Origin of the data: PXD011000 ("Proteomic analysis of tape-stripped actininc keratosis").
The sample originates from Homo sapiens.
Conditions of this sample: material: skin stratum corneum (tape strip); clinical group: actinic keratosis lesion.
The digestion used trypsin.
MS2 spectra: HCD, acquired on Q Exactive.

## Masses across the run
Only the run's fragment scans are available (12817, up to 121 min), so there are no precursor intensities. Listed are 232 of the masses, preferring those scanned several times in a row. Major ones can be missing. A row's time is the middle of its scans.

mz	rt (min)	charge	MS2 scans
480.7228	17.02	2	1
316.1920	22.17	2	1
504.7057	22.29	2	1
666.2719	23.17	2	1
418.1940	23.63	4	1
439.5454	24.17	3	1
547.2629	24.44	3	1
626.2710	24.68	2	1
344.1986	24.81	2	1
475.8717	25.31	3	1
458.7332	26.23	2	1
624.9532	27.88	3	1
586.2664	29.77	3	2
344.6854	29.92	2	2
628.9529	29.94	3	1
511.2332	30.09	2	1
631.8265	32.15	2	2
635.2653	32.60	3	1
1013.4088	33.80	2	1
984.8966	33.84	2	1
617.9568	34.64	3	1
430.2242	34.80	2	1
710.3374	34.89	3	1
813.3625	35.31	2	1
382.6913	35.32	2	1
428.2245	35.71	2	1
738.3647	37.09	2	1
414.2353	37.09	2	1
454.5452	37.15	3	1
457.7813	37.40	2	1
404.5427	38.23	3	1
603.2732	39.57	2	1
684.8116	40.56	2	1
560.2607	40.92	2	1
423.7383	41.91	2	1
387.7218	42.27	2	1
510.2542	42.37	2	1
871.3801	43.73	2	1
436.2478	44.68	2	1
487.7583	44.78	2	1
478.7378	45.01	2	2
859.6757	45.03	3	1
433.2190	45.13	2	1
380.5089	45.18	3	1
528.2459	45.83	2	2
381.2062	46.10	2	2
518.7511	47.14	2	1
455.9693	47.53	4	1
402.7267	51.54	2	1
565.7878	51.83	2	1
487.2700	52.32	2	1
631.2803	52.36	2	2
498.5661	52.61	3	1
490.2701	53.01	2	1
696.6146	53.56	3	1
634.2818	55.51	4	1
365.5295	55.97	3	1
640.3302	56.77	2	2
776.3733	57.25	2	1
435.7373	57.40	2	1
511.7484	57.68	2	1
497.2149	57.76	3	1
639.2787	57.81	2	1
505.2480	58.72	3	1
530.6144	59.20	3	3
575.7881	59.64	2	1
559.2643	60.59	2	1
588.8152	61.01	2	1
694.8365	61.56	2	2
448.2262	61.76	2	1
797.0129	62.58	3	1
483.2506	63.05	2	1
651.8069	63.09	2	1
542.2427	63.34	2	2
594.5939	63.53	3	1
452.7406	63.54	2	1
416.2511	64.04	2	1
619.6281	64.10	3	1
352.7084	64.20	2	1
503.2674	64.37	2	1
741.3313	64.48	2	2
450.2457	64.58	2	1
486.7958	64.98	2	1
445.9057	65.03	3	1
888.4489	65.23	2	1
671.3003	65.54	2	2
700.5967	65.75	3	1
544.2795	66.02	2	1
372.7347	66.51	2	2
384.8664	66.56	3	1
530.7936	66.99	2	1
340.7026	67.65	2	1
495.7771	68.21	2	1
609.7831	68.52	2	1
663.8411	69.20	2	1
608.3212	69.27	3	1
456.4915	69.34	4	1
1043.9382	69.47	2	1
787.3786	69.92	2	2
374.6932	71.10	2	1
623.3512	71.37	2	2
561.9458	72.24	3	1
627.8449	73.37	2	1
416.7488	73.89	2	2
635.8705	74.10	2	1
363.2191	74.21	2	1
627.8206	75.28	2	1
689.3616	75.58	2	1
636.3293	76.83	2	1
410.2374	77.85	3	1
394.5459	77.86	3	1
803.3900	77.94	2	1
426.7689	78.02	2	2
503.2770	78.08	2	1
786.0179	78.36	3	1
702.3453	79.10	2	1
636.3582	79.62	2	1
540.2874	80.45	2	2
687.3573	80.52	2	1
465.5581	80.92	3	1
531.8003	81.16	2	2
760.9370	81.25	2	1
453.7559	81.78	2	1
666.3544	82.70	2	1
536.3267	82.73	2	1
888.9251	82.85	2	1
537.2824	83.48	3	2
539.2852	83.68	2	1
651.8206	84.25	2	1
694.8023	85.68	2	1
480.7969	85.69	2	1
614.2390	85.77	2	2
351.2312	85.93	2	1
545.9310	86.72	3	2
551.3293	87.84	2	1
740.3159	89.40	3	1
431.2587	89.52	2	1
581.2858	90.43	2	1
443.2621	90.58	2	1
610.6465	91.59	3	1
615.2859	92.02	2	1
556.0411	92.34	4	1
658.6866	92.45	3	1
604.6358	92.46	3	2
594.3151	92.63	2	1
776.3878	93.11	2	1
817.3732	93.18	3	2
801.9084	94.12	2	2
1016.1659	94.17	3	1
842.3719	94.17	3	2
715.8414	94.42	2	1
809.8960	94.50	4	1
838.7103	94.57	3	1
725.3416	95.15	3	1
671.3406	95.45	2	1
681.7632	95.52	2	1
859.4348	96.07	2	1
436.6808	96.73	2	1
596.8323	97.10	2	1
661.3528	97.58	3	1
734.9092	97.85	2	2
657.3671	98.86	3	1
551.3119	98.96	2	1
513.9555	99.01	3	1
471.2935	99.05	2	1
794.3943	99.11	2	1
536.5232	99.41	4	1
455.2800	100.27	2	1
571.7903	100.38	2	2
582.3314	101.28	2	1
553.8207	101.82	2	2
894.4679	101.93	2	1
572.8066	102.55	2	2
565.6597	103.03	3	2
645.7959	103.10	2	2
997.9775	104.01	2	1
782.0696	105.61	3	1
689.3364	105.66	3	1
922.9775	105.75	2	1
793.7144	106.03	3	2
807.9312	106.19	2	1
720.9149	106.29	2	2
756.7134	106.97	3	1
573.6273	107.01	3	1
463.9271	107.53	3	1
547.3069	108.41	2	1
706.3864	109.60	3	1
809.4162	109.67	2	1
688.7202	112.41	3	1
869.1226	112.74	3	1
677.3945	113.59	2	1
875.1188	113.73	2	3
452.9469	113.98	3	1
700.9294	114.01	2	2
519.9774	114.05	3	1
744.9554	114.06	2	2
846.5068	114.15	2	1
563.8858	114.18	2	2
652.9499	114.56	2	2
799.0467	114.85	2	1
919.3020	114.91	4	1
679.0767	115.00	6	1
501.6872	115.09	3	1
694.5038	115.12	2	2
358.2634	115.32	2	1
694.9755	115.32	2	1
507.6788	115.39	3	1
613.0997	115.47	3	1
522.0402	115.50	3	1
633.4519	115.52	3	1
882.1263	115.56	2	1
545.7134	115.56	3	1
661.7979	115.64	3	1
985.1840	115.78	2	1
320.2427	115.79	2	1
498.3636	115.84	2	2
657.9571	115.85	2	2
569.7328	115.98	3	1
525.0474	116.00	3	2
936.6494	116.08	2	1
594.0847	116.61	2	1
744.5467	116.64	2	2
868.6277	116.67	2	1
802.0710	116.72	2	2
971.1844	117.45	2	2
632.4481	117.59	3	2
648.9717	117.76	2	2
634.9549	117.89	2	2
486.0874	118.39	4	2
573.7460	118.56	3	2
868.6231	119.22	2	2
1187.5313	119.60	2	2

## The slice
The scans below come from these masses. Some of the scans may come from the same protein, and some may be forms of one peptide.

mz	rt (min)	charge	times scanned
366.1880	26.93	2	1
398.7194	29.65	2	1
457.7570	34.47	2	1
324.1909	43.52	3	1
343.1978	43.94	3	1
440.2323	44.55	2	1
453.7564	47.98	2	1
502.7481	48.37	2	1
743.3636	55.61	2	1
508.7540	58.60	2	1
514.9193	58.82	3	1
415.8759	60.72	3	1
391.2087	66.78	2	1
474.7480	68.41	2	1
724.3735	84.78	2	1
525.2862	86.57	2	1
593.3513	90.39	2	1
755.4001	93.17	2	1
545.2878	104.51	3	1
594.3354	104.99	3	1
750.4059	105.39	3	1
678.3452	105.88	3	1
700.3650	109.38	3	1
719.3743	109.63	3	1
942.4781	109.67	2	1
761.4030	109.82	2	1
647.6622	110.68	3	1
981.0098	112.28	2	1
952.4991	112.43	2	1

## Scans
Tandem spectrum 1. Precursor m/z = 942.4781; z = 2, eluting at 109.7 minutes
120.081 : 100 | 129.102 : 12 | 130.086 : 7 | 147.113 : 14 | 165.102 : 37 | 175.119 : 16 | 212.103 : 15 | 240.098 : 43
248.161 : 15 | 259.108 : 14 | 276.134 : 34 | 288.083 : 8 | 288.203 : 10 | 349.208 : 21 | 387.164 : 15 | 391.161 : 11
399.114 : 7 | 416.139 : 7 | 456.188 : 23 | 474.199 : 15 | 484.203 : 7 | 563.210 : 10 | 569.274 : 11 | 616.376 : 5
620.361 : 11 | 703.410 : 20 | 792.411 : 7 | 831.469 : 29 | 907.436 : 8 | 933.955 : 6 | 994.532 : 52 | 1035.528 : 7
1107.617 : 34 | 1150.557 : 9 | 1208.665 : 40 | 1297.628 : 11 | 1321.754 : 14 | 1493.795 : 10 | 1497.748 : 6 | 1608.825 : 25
Peak assignments:
175.119 → y1
288.203 → y2
616.376 → y5
703.410 → y6
831.469 → y7
994.532 → y8
1107.617 → y9
1208.665 → y10
1321.754 → y11
1493.795 → y13
1608.825 → y14
276.134 → b2
391.161 → b3
563.210 → b5
259.108 → b2-17
288.083 → internal DGD
416.139 → internal QDGD
120.081 → immonium F
Putative peptide: FQDGDLTLYQSNTILR (0.99)
Protein: Glutathione S-transferase P (GSTP1, P09211)

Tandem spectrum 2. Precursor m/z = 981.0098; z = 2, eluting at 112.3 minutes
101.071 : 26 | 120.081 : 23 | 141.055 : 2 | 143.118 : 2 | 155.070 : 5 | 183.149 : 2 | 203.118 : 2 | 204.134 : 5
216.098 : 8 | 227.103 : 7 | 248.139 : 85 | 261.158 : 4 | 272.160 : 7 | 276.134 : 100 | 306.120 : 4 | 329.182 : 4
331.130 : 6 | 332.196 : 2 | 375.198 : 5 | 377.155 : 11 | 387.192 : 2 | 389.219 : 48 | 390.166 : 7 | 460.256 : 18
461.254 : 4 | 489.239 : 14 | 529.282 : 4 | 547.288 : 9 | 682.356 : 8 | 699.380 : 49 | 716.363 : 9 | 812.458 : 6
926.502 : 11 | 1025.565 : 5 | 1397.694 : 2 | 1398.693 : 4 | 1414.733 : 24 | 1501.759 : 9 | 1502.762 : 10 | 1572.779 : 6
Peak assignments:
204.134 → y2
375.198 → y4
489.239 → y5
699.380 → y7
812.458 → y8
926.502 → y9
1025.565 → y10
1414.733 → y13
1501.759 → y14
1572.779 → y15
276.134 → b2
389.219 → b3
460.256 → b4
547.288 → b5
682.356 → y7-17
1397.694 → y13-17
529.282 → b5-18
101.071 → a1
248.139 → a2
227.103 → internal PE
261.158 → internal FL
272.160 → internal LAS
332.196 → internal FLA
390.166 → internal PEY
716.363 → internal PEYVNL
120.081 → immonium F
1502.762 → y14 M+1
Putative peptide: [+57.0215]-AFLASPEYVNLPINGNGK (0.75)
Protein: Glutathione S-transferase P (GSTP1, P09211), if the peptide is right

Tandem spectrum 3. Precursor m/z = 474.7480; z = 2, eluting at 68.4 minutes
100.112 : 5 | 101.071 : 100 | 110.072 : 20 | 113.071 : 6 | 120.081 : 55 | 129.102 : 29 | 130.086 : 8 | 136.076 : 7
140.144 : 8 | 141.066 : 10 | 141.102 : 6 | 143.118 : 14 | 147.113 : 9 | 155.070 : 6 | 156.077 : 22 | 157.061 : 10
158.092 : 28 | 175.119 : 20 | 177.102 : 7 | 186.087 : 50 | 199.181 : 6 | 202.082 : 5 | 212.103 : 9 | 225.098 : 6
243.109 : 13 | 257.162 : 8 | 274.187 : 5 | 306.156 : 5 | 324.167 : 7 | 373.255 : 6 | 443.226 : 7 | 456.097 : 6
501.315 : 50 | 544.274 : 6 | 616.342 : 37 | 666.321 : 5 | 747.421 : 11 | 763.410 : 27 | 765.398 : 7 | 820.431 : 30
Peak assignments:
175.119 → y1
274.187 → y2
373.255 → y3
501.315 → y5
616.342 → y6
763.410 → y7
820.431 → y8
186.087 → b2
257.162 → y2-17
101.071 → a1
158.092 → a2
120.081 → immonium F
Putative peptide: [+57.0215]-AGFDGAVVR (0.85)
Protein: Three prime repair exonuclease 2 (TREX2, Q9BQ50)

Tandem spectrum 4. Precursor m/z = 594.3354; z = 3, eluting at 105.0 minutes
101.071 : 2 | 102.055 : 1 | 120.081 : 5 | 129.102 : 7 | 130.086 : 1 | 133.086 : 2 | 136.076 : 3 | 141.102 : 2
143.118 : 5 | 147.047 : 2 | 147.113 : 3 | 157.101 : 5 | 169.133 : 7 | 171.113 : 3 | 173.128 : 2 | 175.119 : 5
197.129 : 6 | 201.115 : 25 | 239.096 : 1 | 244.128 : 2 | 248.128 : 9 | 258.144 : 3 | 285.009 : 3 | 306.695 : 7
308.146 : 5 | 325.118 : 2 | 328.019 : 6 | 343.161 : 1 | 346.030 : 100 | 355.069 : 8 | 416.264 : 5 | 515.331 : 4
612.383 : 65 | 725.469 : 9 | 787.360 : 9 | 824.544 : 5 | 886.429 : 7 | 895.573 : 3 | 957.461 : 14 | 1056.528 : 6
Peak assignments:
175.119 → y1
416.264 → y3
515.331 → y4
612.383 → y5
306.695 → y5^2+
725.469 → y6
824.544 → y7
895.573 → y8
258.144 → b2
244.128 → b4^2+
787.360 → b7
886.429 → b8
957.461 → b9
1056.528 → b10
143.118 → internal VA-28
169.133 → internal PV-28
171.113 → internal VA
197.129 → internal PV
101.071 → immonium Q
102.055 → immonium E
Putative peptide: KEQTAD[+57.0215]GVAVIPVLQR (0.60); KE[+57.0215]QTADGVAVIPVLQR (0.05)
Too few site-determining ions to place the modification firmly.
Protein: ADP-sugar pyrophosphatase (NUDT5, Q9UKK9), if the peptide is right

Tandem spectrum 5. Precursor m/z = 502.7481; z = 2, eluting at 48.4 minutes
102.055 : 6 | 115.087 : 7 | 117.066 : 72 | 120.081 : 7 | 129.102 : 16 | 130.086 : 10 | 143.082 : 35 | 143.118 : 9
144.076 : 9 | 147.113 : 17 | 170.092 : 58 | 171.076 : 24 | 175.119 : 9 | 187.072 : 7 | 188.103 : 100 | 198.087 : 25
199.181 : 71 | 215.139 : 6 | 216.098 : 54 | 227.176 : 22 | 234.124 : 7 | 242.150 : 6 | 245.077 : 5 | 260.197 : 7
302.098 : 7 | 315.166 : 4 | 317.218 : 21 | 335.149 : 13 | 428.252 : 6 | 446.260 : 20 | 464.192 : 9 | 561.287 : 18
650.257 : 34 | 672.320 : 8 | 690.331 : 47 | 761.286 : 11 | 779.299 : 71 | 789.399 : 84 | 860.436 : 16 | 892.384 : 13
Peak assignments:
147.113 → y1
260.197 → y2
317.218 → y3
446.260 → y4
561.287 → y5
690.331 → y6
789.399 → y7
860.436 → y8
216.098 → b2
315.166 → b3
129.102 → y1-18
130.086 → y1-17
428.252 → y4-18
672.320 → y6-18
198.087 → b2-18
117.066 → a1
188.103 → a2
187.072 → internal EG
245.077 → internal ED
302.098 → internal DEG
102.055 → immonium E
Putative peptide: [+57.0215]-SAVEDEGLK (0.85)
Protein: Heat shock 70 kDa protein 1A (HSPA1A, P0DMV8)

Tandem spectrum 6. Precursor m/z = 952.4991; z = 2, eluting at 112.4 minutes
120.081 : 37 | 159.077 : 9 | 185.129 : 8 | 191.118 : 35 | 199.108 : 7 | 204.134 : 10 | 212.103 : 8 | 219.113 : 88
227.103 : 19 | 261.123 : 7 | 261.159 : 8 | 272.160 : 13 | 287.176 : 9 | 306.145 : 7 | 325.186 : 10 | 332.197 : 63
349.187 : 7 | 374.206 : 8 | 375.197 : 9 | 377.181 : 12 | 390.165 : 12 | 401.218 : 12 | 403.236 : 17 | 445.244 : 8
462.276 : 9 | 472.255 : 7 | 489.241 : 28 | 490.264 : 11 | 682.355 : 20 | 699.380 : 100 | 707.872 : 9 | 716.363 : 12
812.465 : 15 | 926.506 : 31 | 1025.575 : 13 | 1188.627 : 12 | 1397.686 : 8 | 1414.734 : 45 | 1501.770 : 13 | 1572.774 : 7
Peak assignments:
204.134 → y2
375.197 → y4
489.241 → y5
699.380 → y7
812.465 → y8
926.506 → y9
1025.575 → y10
1188.627 → y11
1414.734 → y13
707.872 → y13^2+
1501.770 → y14
219.113 → b2
332.197 → b3
403.236 → b4
490.264 → b5
716.363 → b7
682.355 → y7-17
472.255 → b5-18
191.118 → a2
159.077 → internal AS
185.129 → internal LA
199.108 → internal PE-28
227.103 → internal PE
261.159 → internal FL
272.160 → internal LAS
325.186 → internal NLP
377.181 → internal YVN
390.165 → internal PEY
120.081 → immonium F
Putative peptide: AFLASPEYVNLPINGNGK (0.99)
Protein: Glutathione S-transferase P (GSTP1, P09211)

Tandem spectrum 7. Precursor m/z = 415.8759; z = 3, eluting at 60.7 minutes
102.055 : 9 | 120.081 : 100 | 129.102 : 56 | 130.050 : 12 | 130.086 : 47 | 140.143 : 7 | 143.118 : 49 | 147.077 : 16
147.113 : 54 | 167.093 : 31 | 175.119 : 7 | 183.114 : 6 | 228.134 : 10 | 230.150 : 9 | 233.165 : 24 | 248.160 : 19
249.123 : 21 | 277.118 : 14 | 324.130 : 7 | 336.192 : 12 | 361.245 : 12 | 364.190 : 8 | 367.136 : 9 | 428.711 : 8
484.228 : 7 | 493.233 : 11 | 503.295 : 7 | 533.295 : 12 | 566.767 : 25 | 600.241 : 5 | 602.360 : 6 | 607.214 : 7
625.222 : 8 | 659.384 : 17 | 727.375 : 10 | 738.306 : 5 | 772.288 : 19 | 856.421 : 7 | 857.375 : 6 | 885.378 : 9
Peak assignments:
147.113 → y1
248.160 → y2
361.245 → y3
533.295 → y5
727.375 → y6
364.190 → y6^2+
856.421 → y7
428.711 → y7^2+
493.233 → y8^2+
566.767 → y9^2+
885.378 → b7
129.102 → y1-18
130.086 → y1-17
230.150 → y2-18
484.228 → y8-18^2+
233.165 → a2
857.375 → a7
249.123 → internal FE-28
277.118 → internal FE
324.130 → internal EH[+57.0215]
367.136 → internal H[+57.0215]GD
600.241 → internal FEEH[+57.0215]
102.055 → immonium E
120.081 → immonium F
Putative peptide: IFEEH[+57.0215]GDLTK (0.70)
Protein: Serpin A12 (SERPINA12, Q8IW75), if the peptide is right

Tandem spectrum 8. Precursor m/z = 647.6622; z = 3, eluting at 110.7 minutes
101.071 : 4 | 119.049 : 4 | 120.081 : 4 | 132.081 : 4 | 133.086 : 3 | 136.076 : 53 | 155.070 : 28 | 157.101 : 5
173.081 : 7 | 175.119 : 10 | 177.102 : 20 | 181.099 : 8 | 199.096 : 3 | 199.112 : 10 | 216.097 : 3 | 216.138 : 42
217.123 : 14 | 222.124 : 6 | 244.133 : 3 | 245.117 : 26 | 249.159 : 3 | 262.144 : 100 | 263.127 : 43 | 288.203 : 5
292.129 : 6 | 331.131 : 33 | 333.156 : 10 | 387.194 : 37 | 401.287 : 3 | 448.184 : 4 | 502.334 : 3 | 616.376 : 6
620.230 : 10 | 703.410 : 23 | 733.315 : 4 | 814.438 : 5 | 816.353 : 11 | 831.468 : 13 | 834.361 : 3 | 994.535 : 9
Relative to scan 1, this peptide measures about 57.02 Da heavier. Shared peaks include scan 1's y1, y2, y5, y6, y7 and y8. Moved by the same mass: that scan's b2 to 333.156, b3 to 448.184, b5 to 620.230.
Peak assignments:
175.119 → y1
288.203 → y2
401.287 → y3
502.334 → y4
616.376 → y5
703.410 → y6
831.468 → y7
994.535 → y8
333.156 → b2
448.184 → b3
620.230 → b5
733.315 → b6
834.361 → b7
814.438 → y7-17
816.353 → b7-18
177.102 → a1
101.071 → immonium Q
120.081 → immonium F
136.076 → immonium Y
Putative peptide: [+57.0215]-FQDGDLTLYQSNTILR (0.75)
Protein: Glutathione S-transferase P (GSTP1, P09211), if the peptide is right

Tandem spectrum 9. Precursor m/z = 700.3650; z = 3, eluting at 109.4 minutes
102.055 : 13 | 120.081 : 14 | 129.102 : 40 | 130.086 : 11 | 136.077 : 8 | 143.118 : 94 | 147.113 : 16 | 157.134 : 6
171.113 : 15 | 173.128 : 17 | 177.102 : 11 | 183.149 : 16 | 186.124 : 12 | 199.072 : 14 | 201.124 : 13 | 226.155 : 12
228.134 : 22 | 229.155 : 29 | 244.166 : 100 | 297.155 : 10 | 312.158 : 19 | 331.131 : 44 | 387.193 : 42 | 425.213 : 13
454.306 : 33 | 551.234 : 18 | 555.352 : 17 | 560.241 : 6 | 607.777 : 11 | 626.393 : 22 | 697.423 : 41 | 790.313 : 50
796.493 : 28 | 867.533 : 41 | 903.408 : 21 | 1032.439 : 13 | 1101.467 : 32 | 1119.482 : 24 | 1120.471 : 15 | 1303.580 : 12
Peak assignments:
147.113 → y1
244.166 → y2
454.306 → y4
555.352 → y5
626.393 → y6
697.423 → y7
796.493 → y8
867.533 → y9
790.313 → b7
903.408 → b8
1032.439 → b9
1119.482 → b10
560.241 → b10^2+
1303.580 → b12
129.102 → y1-18
130.086 → y1-17
226.155 → y2-18
1101.467 → b10-18
551.234 → b10-18^2+
607.777 → b11-18^2+
143.118 → internal AV-28
171.113 → internal AV
173.128 → internal SI-28
201.124 → internal SI
102.055 → immonium E
Putative peptide: RGTDEC[+57.0215]AIESIAVAATPIPK (0.99)
Protein: Dipeptidyl peptidase 1 (CTSC, P53634)

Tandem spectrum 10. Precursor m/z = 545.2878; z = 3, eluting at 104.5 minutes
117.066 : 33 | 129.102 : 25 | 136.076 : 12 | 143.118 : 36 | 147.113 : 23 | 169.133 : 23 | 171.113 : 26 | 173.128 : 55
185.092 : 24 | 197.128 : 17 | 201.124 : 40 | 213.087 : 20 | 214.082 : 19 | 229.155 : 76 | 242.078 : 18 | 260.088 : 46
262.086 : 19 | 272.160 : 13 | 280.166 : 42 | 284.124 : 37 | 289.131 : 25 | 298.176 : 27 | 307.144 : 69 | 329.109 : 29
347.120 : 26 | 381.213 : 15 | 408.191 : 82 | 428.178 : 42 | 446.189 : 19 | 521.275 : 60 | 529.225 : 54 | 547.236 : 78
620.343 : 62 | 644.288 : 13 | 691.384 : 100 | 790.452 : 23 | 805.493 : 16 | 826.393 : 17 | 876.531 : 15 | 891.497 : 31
Peak assignments:
147.113 → y1
307.144 → y2
408.191 → y3
521.275 → y4
620.343 → y5
691.384 → y6
790.452 → y7
891.497 → y8
260.088 → b2
347.120 → b3
446.189 → b4
547.236 → b5
644.288 → b6
129.102 → y1-18
289.131 → y2-18
242.078 → b2-18
329.109 → b3-18
428.178 → b4-18
529.225 → b5-18
826.393 → b8-18
117.066 → a1
143.118 → internal VA-28
169.133 → internal PV-28
171.113 → internal VA
173.128 → internal VT-28
197.128 → internal PV
201.124 → internal VT
262.086 → internal TC[+57.0215]
272.160 → internal TVA
280.166 → internal VTP-18
298.176 → internal VTP
Putative peptide: [+57.0215]-SDSVTPVTVAVITC[+57.0215]K (0.75)
Protein: Interleukin-36 gamma (IL36G, Q9NZH8), if the peptide is right

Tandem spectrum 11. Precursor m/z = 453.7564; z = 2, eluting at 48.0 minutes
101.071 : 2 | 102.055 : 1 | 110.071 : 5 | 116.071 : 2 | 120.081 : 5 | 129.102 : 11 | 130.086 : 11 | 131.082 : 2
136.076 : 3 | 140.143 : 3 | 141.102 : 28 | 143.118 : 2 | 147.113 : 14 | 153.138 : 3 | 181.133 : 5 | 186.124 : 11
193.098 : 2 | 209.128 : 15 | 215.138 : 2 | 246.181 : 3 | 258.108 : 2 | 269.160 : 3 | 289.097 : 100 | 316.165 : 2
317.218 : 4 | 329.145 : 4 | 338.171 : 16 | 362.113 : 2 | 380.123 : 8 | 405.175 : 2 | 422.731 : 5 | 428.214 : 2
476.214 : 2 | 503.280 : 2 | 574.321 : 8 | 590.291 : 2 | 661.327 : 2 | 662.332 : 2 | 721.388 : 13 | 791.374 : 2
Peak assignments:
147.113 → y1
246.181 → y2
317.218 → y3
503.280 → y5
574.321 → y6
721.388 → y7
186.124 → b1
590.291 → b5
661.327 → b6
129.102 → y1-18
130.086 → y1-17
316.165 → b2-17
258.108 → internal AAD
329.145 → internal AADA
405.175 → internal FAAD
120.081 → immonium F
Putative peptide: [+57.0215]-KFAADAVK (0.85); K[+57.0215]FAADAVK (0.05)
Too few site-determining ions to place the modification firmly.
Protein: Transaldolase (TALDO1, P37837)

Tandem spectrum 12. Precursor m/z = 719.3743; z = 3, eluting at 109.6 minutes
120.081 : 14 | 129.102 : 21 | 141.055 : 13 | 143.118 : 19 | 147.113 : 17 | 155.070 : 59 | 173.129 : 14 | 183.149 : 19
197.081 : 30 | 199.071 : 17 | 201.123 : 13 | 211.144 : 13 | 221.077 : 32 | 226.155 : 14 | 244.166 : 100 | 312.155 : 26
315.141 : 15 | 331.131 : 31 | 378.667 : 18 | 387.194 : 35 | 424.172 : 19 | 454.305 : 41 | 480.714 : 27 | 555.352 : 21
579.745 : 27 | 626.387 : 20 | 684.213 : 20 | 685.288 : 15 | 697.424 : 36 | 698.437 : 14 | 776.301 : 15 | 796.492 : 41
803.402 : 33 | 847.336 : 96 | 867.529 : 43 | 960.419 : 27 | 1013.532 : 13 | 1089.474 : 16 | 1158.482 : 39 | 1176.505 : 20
Peak assignments:
147.113 → y1
244.166 → y2
454.305 → y4
555.352 → y5
626.387 → y6
697.424 → y7
796.492 → y8
867.529 → y9
776.301 → b6
847.336 → b7
424.172 → b7^2+
960.419 → b8
480.714 → b8^2+
1176.505 → b10
129.102 → y1-18
226.155 → y2-18
1158.482 → b10-18
579.745 → b10-18^2+
173.129 → internal SI-28
183.149 → internal PI-28
201.123 → internal SI
211.144 → internal PI
Putative peptide: [+57.0215]-RGTDEC[+57.0215]AIESIAVAATPIPK (0.30); RGTDE[+57.0215]C[+57.0215]AIESIAVAATPIPK (0.20); RGTD[+57.0215]EC[+57.0215]AIESIAVAATPIPK (0.10)
Too few site-determining ions to place the modification firmly.
Protein: Dipeptidyl peptidase 1 (CTSC, P53634), if the peptide is right

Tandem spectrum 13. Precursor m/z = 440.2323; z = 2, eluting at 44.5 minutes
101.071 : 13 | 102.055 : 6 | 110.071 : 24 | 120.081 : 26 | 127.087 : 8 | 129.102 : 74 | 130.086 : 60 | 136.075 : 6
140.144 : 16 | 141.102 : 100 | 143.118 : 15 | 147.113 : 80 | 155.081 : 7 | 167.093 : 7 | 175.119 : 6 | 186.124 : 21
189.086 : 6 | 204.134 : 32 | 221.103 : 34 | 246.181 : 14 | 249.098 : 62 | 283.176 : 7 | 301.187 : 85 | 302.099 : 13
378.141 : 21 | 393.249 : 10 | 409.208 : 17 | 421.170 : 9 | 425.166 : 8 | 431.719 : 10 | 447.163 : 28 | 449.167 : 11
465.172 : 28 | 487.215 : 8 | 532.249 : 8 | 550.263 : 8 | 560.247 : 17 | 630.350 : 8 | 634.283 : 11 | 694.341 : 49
Peak assignments:
147.113 → y1
246.181 → y2
393.249 → y3
694.341 → y6
186.124 → b1
487.215 → b4
634.283 → b5
129.102 → y1-18
130.086 → y1-17
431.719 → parent-17^2+
302.099 → internal GED
449.167 → internal GEDF
102.055 → immonium E
120.081 → immonium F
Putative peptide: [+57.0215]-KGEDFVK (0.35); K[+57.0215]GEDFVK (0.05)
Too few site-determining ions to place the modification firmly.
Protein: Malate dehydrogenase, mitochondrial (MDH2, P40926), if the peptide is right

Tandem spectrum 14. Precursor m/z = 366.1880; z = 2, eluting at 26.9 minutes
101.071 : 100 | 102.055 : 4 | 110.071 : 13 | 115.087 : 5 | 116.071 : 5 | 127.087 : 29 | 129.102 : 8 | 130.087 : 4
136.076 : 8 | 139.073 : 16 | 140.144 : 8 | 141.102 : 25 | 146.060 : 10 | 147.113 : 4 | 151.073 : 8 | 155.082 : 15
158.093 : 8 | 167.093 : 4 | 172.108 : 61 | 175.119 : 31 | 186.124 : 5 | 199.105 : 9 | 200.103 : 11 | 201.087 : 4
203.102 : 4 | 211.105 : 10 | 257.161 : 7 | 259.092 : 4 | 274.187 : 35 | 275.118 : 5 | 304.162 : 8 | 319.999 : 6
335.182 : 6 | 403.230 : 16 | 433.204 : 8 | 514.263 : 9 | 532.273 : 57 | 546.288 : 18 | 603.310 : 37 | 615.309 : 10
Peak assignments:
147.113 → y1
433.204 → y4
532.273 → y5
603.310 → y6
200.103 → b3
129.102 → y1-18
130.087 → y1-17
186.124 → y2-18
514.263 → y5-18
101.071 → a2
172.108 → a3
Putative peptide: GAAVD[+57.0215]GGK (0.30); QASNSPK (0.25); QAAEANK (0.10); QAQAADK (0.05)
More than one sequence is compatible with the scan.
Protein: B-cell receptor-associated protein 31 (BCAP31, P51572), if the peptide is right

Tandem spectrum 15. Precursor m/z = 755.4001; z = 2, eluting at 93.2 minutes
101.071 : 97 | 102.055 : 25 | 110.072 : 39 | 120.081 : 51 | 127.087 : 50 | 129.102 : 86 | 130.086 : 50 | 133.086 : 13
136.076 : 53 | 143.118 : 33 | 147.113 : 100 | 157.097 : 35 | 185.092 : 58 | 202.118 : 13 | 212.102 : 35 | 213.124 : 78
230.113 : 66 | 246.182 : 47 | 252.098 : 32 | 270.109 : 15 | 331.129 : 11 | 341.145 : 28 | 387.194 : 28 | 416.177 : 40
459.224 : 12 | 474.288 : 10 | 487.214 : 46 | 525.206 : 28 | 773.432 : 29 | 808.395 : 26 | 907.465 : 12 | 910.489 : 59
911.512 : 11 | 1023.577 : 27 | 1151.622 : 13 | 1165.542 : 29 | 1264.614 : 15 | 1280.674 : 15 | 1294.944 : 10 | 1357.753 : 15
Peak assignments:
147.113 → y1
246.182 → y2
474.288 → y4
773.432 → y7
910.489 → y8
1023.577 → y9
1151.622 → y11
1280.674 → y12
230.113 → b2
416.177 → b4
487.214 → b5
808.395 → b8
907.465 → b9
1165.542 → b11
1264.614 → b12
129.102 → y1-18
130.086 → y1-17
212.102 → b2-18
341.145 → b3-18
101.071 → a1
202.118 → a2
102.055 → immonium E
110.072 → immonium H
Putative peptide: [+57.0215]-ATEGAIHAVEEVVK (0.70)
Protein: Protein FAM25A (FAM25A, B3EWG3), if the peptide is right

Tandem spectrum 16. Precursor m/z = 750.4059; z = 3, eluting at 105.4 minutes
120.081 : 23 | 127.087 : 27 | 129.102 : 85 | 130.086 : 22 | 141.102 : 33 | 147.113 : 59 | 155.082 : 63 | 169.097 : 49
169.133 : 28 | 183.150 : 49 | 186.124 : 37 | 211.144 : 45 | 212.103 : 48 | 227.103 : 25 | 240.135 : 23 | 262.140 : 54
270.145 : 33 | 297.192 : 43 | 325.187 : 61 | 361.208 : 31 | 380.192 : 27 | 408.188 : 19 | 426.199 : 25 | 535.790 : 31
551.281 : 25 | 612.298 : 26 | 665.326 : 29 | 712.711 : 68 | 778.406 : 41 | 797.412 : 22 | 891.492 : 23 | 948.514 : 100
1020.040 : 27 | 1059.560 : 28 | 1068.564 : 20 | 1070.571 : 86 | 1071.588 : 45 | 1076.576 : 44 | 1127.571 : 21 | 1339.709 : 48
Peak assignments:
147.113 → y1
262.140 → y2
361.208 → y3
1070.571 → y9
535.790 → y9^2+
1339.709 → y12
1020.040 → y19^2+
1068.564 → y20^2+
712.711 → y20^3+
211.144 → b2
325.187 → b4
129.102 → y1-18
130.086 → y1-17
1059.560 → y20-18^2+
183.150 → a2
297.192 → a4
212.103 → internal PGG
270.145 → internal PAT
Putative peptide: IPGGLSE[+57.0215]AKPATPEIQEIVDK (0.30); IPGGLSEAK[+57.0215]PATPEIQEIVDK (0.10)
Too few site-determining ions to place the modification firmly.
Protein: Cystatin-A (CSTA, P01040), if the peptide is right

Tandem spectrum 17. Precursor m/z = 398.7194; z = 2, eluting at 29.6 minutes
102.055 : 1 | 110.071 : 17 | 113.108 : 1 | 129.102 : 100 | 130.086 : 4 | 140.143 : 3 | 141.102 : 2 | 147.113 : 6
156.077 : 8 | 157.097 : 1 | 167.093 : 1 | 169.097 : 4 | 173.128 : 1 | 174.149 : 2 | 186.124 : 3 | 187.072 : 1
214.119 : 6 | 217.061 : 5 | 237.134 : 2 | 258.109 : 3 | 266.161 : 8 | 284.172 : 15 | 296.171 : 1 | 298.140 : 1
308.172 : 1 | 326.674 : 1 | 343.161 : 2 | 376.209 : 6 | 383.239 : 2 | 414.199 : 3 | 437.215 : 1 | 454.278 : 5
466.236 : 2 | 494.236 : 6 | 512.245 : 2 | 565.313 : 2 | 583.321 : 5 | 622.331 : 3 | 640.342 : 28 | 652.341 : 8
Peak assignments:
147.113 → y1
284.172 → y2
383.239 → y3
454.278 → y4
583.321 → y5
640.342 → y6
157.097 → b1
214.119 → b2
343.161 → b3
414.199 → b4
130.086 → y1-17
266.161 → y2-18
565.313 → y5-18
622.331 → y6-18
129.102 → a1
186.124 → a2
187.072 → internal GE
237.134 → internal VH
258.109 → internal GEA
308.172 → internal AVH
437.215 → internal EAVH
102.055 → immonium E
110.071 → immonium H
Putative peptide: [+57.0215]-VGEAVHK (0.85)
Protein: Serpin A12 (SERPINA12, Q8IW75)

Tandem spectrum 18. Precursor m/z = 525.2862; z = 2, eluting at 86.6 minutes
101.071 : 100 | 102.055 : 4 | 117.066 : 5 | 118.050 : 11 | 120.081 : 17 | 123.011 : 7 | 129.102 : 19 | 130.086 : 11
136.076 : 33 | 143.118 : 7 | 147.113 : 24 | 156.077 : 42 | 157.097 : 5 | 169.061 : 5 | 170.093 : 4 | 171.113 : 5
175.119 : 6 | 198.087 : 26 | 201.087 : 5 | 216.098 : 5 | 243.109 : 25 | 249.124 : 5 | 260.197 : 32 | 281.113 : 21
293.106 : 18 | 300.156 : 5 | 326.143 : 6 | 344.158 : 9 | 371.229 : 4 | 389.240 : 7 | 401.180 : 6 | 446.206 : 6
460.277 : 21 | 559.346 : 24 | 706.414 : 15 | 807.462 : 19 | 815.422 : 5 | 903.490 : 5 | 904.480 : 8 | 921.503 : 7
Peak assignments:
147.113 → y1
260.197 → y2
389.240 → y3
460.277 → y4
559.346 → y5
706.414 → y6
807.462 → y7
921.503 → y8
243.109 → b2
344.158 → b3
129.102 → y1-18
130.086 → y1-17
371.229 → y3-18
903.490 → y8-18
904.480 → y8-17
326.143 → b3-18
101.071 → a1
143.118 → internal VA-28
171.113 → internal VA
198.087 → internal NT-18
201.087 → internal AE
216.098 → internal NT
249.124 → internal TF
300.156 → internal VAE
102.055 → immonium E
120.081 → immonium F
Putative peptide: [+57.0215]-ANTFVAELK (0.85)
Protein: Malate dehydrogenase, mitochondrial (MDH2, P40926)

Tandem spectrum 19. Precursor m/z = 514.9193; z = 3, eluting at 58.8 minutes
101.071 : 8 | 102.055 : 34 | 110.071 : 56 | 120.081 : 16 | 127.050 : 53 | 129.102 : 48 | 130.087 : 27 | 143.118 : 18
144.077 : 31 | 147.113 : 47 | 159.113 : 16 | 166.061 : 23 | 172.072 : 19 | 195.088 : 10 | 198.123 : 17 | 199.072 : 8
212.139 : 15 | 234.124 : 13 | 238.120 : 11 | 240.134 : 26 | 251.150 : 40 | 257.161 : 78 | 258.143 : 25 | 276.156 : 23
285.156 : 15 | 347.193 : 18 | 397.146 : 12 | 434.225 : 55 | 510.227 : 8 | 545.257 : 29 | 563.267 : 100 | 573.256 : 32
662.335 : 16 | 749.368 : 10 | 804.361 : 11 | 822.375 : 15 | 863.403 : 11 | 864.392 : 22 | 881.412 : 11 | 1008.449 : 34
Peak assignments:
147.113 → y1
276.156 → y2
347.193 → y3
434.225 → y4
563.267 → y5
662.335 → y6
749.368 → y7
864.392 → y8
1008.449 → y10
573.256 → y11^2+
172.072 → b1
285.156 → b2
881.412 → b8
129.102 → y1-18
130.087 → y1-17
258.143 → y2-18
545.257 → y5-18
863.403 → b8-18
144.077 → a1
257.161 → a2
195.088 → internal HG
251.150 → internal IH
397.146 → internal HGSD
102.055 → immonium E
110.071 → immonium H
Putative peptide: [+57.0215]-NIIHGSDSVESAEK (0.90)
Protein: Nucleoside diphosphate kinase A (NME1, P15531)

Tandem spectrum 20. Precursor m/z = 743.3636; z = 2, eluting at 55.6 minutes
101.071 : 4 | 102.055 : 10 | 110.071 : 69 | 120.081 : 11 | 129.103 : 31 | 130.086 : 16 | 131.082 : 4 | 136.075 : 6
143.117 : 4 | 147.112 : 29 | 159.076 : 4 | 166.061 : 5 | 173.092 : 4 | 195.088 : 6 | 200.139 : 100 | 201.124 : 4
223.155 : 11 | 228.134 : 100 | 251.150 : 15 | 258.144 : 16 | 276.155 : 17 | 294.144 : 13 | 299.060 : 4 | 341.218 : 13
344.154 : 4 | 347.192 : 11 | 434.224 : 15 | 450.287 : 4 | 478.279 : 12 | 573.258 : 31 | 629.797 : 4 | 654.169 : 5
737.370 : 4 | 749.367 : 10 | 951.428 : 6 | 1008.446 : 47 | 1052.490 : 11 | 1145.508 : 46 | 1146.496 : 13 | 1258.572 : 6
Compared with scan 19, this peptide measures about 57.02 Da lighter. The peaks in common include scan 19's y1, y2, y3, y4, y7, y10 and y11^2+. Shifted by that mass: scan 19's b2 to 228.134.
Peak assignments:
147.112 → y1
276.155 → y2
347.192 → y3
434.224 → y4
749.367 → y7
951.428 → y9
1008.446 → y10
1145.508 → y11
573.258 → y11^2+
629.797 → y12^2+
228.134 → b2
341.218 → b3
478.279 → b4
1052.490 → b10
129.103 → y1-18
130.086 → y1-17
258.144 → y2-18
200.139 → a2
131.082 → internal SA-28
159.076 → internal SA
195.088 → internal HG
223.155 → internal IH-28
251.150 → internal IH
102.055 → immonium E
110.071 → immonium H
Putative peptide: NIIHGSDSVESAEK (0.99)
Protein: Nucleoside diphosphate kinase A (NME1, P15531)

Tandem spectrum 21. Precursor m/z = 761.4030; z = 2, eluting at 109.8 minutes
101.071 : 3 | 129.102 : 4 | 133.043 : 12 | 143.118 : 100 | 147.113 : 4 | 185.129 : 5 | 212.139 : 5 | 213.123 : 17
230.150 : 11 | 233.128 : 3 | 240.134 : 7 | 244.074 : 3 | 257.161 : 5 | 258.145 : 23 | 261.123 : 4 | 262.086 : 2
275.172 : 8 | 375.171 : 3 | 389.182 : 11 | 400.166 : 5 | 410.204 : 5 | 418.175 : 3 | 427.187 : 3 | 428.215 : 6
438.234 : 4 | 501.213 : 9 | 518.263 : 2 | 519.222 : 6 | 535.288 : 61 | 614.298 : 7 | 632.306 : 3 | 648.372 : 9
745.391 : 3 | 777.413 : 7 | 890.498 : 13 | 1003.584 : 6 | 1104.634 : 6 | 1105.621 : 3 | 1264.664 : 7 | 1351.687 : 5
Peak assignments:
147.113 → y1
275.172 → y2
438.234 → y3
535.288 → y4
648.372 → y5
777.413 → y6
890.498 → y7
1003.584 → y8
1104.634 → y9
1264.664 → y10
1351.687 → y11
258.145 → b2
418.175 → b3
519.222 → b4
632.306 → b5
745.391 → b6
129.102 → y1-18
257.161 → y2-18
518.263 → y4-17
240.134 → b2-18
400.166 → b3-18
501.213 → b4-18
614.298 → b5-18
143.118 → a1
230.150 → a2
233.128 → internal PY-28
244.074 → internal C[+57.0215]T-18
261.123 → internal PY
262.086 → internal C[+57.0215]T
375.171 → internal C[+57.0215]TI
389.182 → internal PYQ
101.071 → immonium Q
133.043 → immonium C(cam)
Putative peptide: [+57.0215]-LSC[+57.0215]TILEIPYQK (0.85)
Protein: Serpin A12 (SERPINA12, Q8IW75)

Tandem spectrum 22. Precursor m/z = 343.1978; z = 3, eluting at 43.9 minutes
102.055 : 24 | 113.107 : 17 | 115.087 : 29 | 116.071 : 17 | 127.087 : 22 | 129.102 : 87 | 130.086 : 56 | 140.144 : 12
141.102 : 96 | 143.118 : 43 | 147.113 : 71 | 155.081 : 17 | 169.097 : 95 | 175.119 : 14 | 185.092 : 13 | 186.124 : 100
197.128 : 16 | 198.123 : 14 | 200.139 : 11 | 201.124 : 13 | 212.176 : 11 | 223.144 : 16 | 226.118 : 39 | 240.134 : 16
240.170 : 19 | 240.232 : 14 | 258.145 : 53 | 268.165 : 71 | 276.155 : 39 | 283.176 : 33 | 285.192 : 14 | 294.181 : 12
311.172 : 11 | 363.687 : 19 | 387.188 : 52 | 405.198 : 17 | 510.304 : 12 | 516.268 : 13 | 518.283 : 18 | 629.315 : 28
Peak assignments:
147.113 → y1
276.155 → y2
405.198 → y3
518.283 → y4
285.192 → b2
510.304 → b4
130.086 → y1-17
258.145 → y2-18
387.188 → y3-18
629.315 → y5-17
363.687 → y6-17^2+
268.165 → b2-17
129.102 → a1
198.123 → internal PQ-28
226.118 → internal PQ
102.055 → immonium E
Putative peptide: [+57.0215]-VKPQLEEK (0.65); VK[+57.0215]PQLEEK (0.10)
Too few site-determining ions to place the modification firmly.
Protein: Cystatin-A (CSTA, P01040), if the peptide is right

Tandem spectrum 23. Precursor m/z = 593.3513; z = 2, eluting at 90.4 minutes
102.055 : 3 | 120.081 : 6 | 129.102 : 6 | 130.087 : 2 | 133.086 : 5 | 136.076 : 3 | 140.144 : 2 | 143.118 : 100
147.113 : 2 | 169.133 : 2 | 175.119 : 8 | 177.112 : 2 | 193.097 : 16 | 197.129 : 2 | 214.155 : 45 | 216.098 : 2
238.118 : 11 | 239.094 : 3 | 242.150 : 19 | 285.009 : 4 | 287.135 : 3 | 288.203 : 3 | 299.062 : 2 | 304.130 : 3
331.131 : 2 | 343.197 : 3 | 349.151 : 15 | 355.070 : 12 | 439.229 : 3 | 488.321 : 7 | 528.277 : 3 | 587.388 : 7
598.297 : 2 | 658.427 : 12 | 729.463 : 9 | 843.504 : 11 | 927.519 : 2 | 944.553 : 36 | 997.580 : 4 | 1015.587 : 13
Peak assignments:
175.119 → y1
288.203 → y2
488.321 → y4
587.388 → y5
658.427 → y6
729.463 → y7
843.504 → y8
944.553 → y9
1015.587 → y10
242.150 → b2
343.197 → b3
528.277 → b5
927.519 → y9-17
997.580 → y10-18
439.229 → b4-18
143.118 → a1
214.155 → a2
216.098 → internal TN
287.135 → internal ATN
Putative peptide: [+57.0215]-LATNAAVTVLR (0.80)
Protein: T-complex protein 1 subunit theta (CCT8, P50990), if the peptide is right

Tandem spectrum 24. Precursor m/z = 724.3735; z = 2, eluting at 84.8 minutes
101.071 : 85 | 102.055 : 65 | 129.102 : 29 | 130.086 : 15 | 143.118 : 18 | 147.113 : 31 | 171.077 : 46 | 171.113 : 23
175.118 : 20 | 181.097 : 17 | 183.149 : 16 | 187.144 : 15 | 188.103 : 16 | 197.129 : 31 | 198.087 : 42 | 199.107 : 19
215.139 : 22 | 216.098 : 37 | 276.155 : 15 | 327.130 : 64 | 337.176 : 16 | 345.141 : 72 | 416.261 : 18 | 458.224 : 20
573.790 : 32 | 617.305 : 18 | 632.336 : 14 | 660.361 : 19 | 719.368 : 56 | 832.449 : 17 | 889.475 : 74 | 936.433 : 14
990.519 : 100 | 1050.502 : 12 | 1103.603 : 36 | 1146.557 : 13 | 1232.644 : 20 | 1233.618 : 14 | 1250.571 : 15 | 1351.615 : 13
Peak assignments:
175.118 → y1
416.261 → y4
632.336 → y6
719.368 → y7
832.449 → y8
889.475 → y9
990.519 → y10
1103.603 → y11
1232.644 → y12
216.098 → b2
345.141 → b3
458.224 → b4
198.087 → b2-18
327.130 → b3-18
101.071 → a1
188.103 → a2
143.118 → internal GL-28
171.113 → internal GL
187.144 → internal IT-28
197.129 → internal IT-18
215.139 → internal IT
102.055 → immonium E
Putative peptide: [+57.0215]-ASEITGLSSEGLAR (0.70)
Protein: Three prime repair exonuclease 2 (TREX2, Q9BQ50), if the peptide is right

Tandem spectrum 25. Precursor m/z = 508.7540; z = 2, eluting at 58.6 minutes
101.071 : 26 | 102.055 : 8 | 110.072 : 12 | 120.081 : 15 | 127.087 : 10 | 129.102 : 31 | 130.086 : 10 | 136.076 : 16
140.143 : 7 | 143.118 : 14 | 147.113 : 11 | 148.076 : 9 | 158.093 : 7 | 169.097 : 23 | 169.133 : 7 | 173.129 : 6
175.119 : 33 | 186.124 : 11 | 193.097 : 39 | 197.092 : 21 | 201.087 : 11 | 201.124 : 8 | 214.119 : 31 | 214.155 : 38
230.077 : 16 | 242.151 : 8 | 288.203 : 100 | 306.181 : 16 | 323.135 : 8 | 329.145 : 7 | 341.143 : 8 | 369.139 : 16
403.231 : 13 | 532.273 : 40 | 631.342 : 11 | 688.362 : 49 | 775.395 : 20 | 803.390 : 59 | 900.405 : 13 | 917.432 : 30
Peak assignments:
175.119 → y1
288.203 → y2
403.231 → y3
532.273 → y4
631.342 → y5
688.362 → y6
803.390 → y7
917.432 → y8
214.119 → b2
329.145 → b3
158.093 → y1-17
900.405 → y8-17
197.092 → b2-17
369.139 → b4-17
186.124 → a2
230.077 → internal ND
102.055 → immonium E
Putative peptide: VNDGVEDLR (0.99)
Protein: Glutathione S-transferase P (GSTP1, P09211)

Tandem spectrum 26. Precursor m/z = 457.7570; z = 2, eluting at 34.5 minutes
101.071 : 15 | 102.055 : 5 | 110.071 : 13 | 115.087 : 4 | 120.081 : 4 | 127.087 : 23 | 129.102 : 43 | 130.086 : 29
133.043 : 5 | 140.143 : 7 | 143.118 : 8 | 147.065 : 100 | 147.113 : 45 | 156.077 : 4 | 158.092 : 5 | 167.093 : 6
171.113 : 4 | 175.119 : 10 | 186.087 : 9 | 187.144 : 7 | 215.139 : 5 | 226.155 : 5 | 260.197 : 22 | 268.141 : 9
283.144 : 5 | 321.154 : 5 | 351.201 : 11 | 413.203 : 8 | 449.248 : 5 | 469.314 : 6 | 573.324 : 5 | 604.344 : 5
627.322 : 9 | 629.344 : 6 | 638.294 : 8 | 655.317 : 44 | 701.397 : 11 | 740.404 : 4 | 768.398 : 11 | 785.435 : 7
Peak assignments: none made
Putative peptide: no reliable match

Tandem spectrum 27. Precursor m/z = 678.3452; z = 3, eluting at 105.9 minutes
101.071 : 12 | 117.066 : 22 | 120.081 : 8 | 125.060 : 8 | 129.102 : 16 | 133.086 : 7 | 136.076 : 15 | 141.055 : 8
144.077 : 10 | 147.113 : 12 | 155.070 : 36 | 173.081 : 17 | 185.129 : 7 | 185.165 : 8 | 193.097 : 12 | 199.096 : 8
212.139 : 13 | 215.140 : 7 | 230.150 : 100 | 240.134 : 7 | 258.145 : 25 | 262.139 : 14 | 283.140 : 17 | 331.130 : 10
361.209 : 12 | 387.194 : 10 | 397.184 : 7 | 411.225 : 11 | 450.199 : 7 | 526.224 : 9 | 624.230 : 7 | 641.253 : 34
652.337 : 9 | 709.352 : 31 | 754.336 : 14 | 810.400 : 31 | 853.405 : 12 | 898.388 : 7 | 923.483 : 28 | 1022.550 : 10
Peak assignments:
147.113 → y1
262.139 → y2
361.209 → y3
709.352 → y6
810.400 → y7
923.483 → y8
1022.550 → y9
258.145 → b2
898.388 → b8
129.102 → y1-18
240.134 → b2-18
117.066 → a1
230.150 → a2
215.140 → internal LT
283.140 → internal PGQ
397.184 → internal PGQN
450.199 → internal TGYQ
526.224 → internal PGQNE
641.253 → internal PGQNED
101.071 → immonium Q
136.076 → immonium Y
Putative peptide: [+57.0215]-SLPGQNEDLVLTGYQVDK (0.70)
Protein: Cystatin-A (CSTA, P01040), if the peptide is right

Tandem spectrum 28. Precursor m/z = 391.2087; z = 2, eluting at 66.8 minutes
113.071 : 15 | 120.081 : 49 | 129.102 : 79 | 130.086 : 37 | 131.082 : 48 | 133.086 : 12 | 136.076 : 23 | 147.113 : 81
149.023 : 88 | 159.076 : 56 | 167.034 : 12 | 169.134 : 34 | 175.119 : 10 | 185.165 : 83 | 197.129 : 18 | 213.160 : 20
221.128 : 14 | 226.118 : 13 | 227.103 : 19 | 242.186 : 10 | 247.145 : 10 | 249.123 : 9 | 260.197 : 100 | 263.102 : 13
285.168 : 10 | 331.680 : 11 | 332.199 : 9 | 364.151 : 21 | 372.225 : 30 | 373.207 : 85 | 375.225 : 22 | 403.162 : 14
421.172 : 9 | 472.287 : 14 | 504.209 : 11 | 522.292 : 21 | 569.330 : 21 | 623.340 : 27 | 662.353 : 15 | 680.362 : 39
Peak assignments:
147.113 → y1
260.197 → y2
375.225 → y3
522.292 → y4
623.340 → y5
680.362 → y6
159.076 → b2
129.102 → y1-18
130.086 → y1-17
242.186 → y2-18
662.353 → y6-18
331.680 → y6-18^2+
504.209 → b5-18
131.082 → a2
221.128 → internal TF-28
249.123 → internal TF
263.102 → internal FD
364.151 → internal TFD
421.172 → internal GTFD
120.081 → immonium F
Putative peptide: TGTFDLK (0.99)
Protein: Serpin A12 (SERPINA12, Q8IW75)

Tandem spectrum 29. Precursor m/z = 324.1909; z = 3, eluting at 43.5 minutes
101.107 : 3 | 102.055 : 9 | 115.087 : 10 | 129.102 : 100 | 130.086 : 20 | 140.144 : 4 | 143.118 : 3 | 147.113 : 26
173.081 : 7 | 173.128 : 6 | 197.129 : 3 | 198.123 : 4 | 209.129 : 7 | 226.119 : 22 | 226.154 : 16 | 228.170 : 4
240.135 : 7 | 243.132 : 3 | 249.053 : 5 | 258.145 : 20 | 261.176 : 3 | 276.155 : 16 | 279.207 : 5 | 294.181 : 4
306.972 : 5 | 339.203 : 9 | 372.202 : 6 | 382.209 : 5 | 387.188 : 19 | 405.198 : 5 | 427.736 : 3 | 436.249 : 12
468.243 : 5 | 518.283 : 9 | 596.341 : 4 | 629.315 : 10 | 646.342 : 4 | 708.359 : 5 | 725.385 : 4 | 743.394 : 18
Peak assignments:
147.113 → y1
276.155 → y2
405.198 → y3
518.283 → y4
646.342 → y5
743.394 → y6
372.202 → y6^2+
436.249 → y7^2+
228.170 → b2
129.102 → y1-18
130.086 → y1-17
258.145 → y2-18
387.188 → y3-18
629.315 → y5-17
725.385 → y6-18
427.736 → y7-17^2+
339.203 → b6-18^2+
198.123 → internal PQ-28
226.119 → internal PQ
226.154 → internal KP
243.132 → internal LE
468.243 → internal PQLE
101.107 → immonium K
102.055 → immonium E
Putative peptide: VKPQLEEK (0.99)
Protein: Cystatin-A (CSTA, P01040)

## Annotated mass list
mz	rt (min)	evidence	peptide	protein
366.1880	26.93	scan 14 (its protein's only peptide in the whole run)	GAAVD[+57.0215]GGK (only a guess)	BCAP31, if the peptide is right (rests on one peptide)
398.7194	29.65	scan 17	[+57.0215]-VGEAVHK	SERPINA12
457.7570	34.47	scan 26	no label	-
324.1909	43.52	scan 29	VKPQLEEK	CSTA
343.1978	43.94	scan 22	[+57.0215]-VKPQLEEK (uncertain)	CSTA, if the peptide is right
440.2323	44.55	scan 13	[+57.0215]-KGEDFVK (only a guess)	MDH2, if the peptide is right
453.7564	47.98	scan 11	[+57.0215]-KFAADAVK (site uncertain)	TALDO1
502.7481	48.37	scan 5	[+57.0215]-SAVEDEGLK	HSPA1A
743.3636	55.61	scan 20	NIIHGSDSVESAEK	NME1
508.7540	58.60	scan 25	VNDGVEDLR	GSTP1
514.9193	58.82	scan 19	[+57.0215]-NIIHGSDSVESAEK	NME1
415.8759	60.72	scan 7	IFEEH[+57.0215]GDLTK (uncertain)	SERPINA12, if the peptide is right
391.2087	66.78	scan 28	TGTFDLK	SERPINA12
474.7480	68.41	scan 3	[+57.0215]-AGFDGAVVR	TREX2
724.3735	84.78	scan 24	[+57.0215]-ASEITGLSSEGLAR (uncertain)	TREX2, if the peptide is right
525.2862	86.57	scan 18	[+57.0215]-ANTFVAELK	MDH2
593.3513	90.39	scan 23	[+57.0215]-LATNAAVTVLR (uncertain)	CCT8, if the peptide is right
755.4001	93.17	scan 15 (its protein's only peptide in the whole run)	[+57.0215]-ATEGAIHAVEEVVK (uncertain)	FAM25A, if the peptide is right (rests on one peptide)
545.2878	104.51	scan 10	[+57.0215]-SDSVTPVTVAVITC[+57.0215]K (uncertain)	IL36G, if the peptide is right
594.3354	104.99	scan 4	KEQTAD[+57.0215]GVAVIPVLQR (uncertain)	NUDT5, if the peptide is right
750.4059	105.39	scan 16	IPGGLSE[+57.0215]AKPATPEIQEIVDK (only a guess)	CSTA, if the peptide is right
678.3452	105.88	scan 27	[+57.0215]-SLPGQNEDLVLTGYQVDK (uncertain)	CSTA, if the peptide is right
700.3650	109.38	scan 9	RGTDEC[+57.0215]AIESIAVAATPIPK	CTSC
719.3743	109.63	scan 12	[+57.0215]-RGTDEC[+57.0215]AIESIAVAATPIPK (only a guess)	CTSC, if the peptide is right
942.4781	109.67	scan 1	FQDGDLTLYQSNTILR	GSTP1
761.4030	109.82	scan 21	[+57.0215]-LSC[+57.0215]TILEIPYQK	SERPINA12
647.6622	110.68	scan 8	[+57.0215]-FQDGDLTLYQSNTILR (uncertain)	GSTP1, if the peptide is right
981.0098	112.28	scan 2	[+57.0215]-AFLASPEYVNLPINGNGK (uncertain)	GSTP1, if the peptide is right
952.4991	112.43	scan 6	AFLASPEYVNLPINGNGK	GSTP1

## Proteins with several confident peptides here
- Scans 1, 6 and 25: 3 peptides of Glutathione S-transferase P (GSTP1, P09211). These scans cover residues 56-71, 93-101 and 192-209 of its 210 residues. Scans 2 and 8 may belong here too.
- Scans 17, 21 and 28: 3 peptides of Serpin A12 (SERPINA12, Q8IW75). These scans cover residues 255-266, 314-320 and 349-355 of its 414 residues. Scan 7 may belong here too.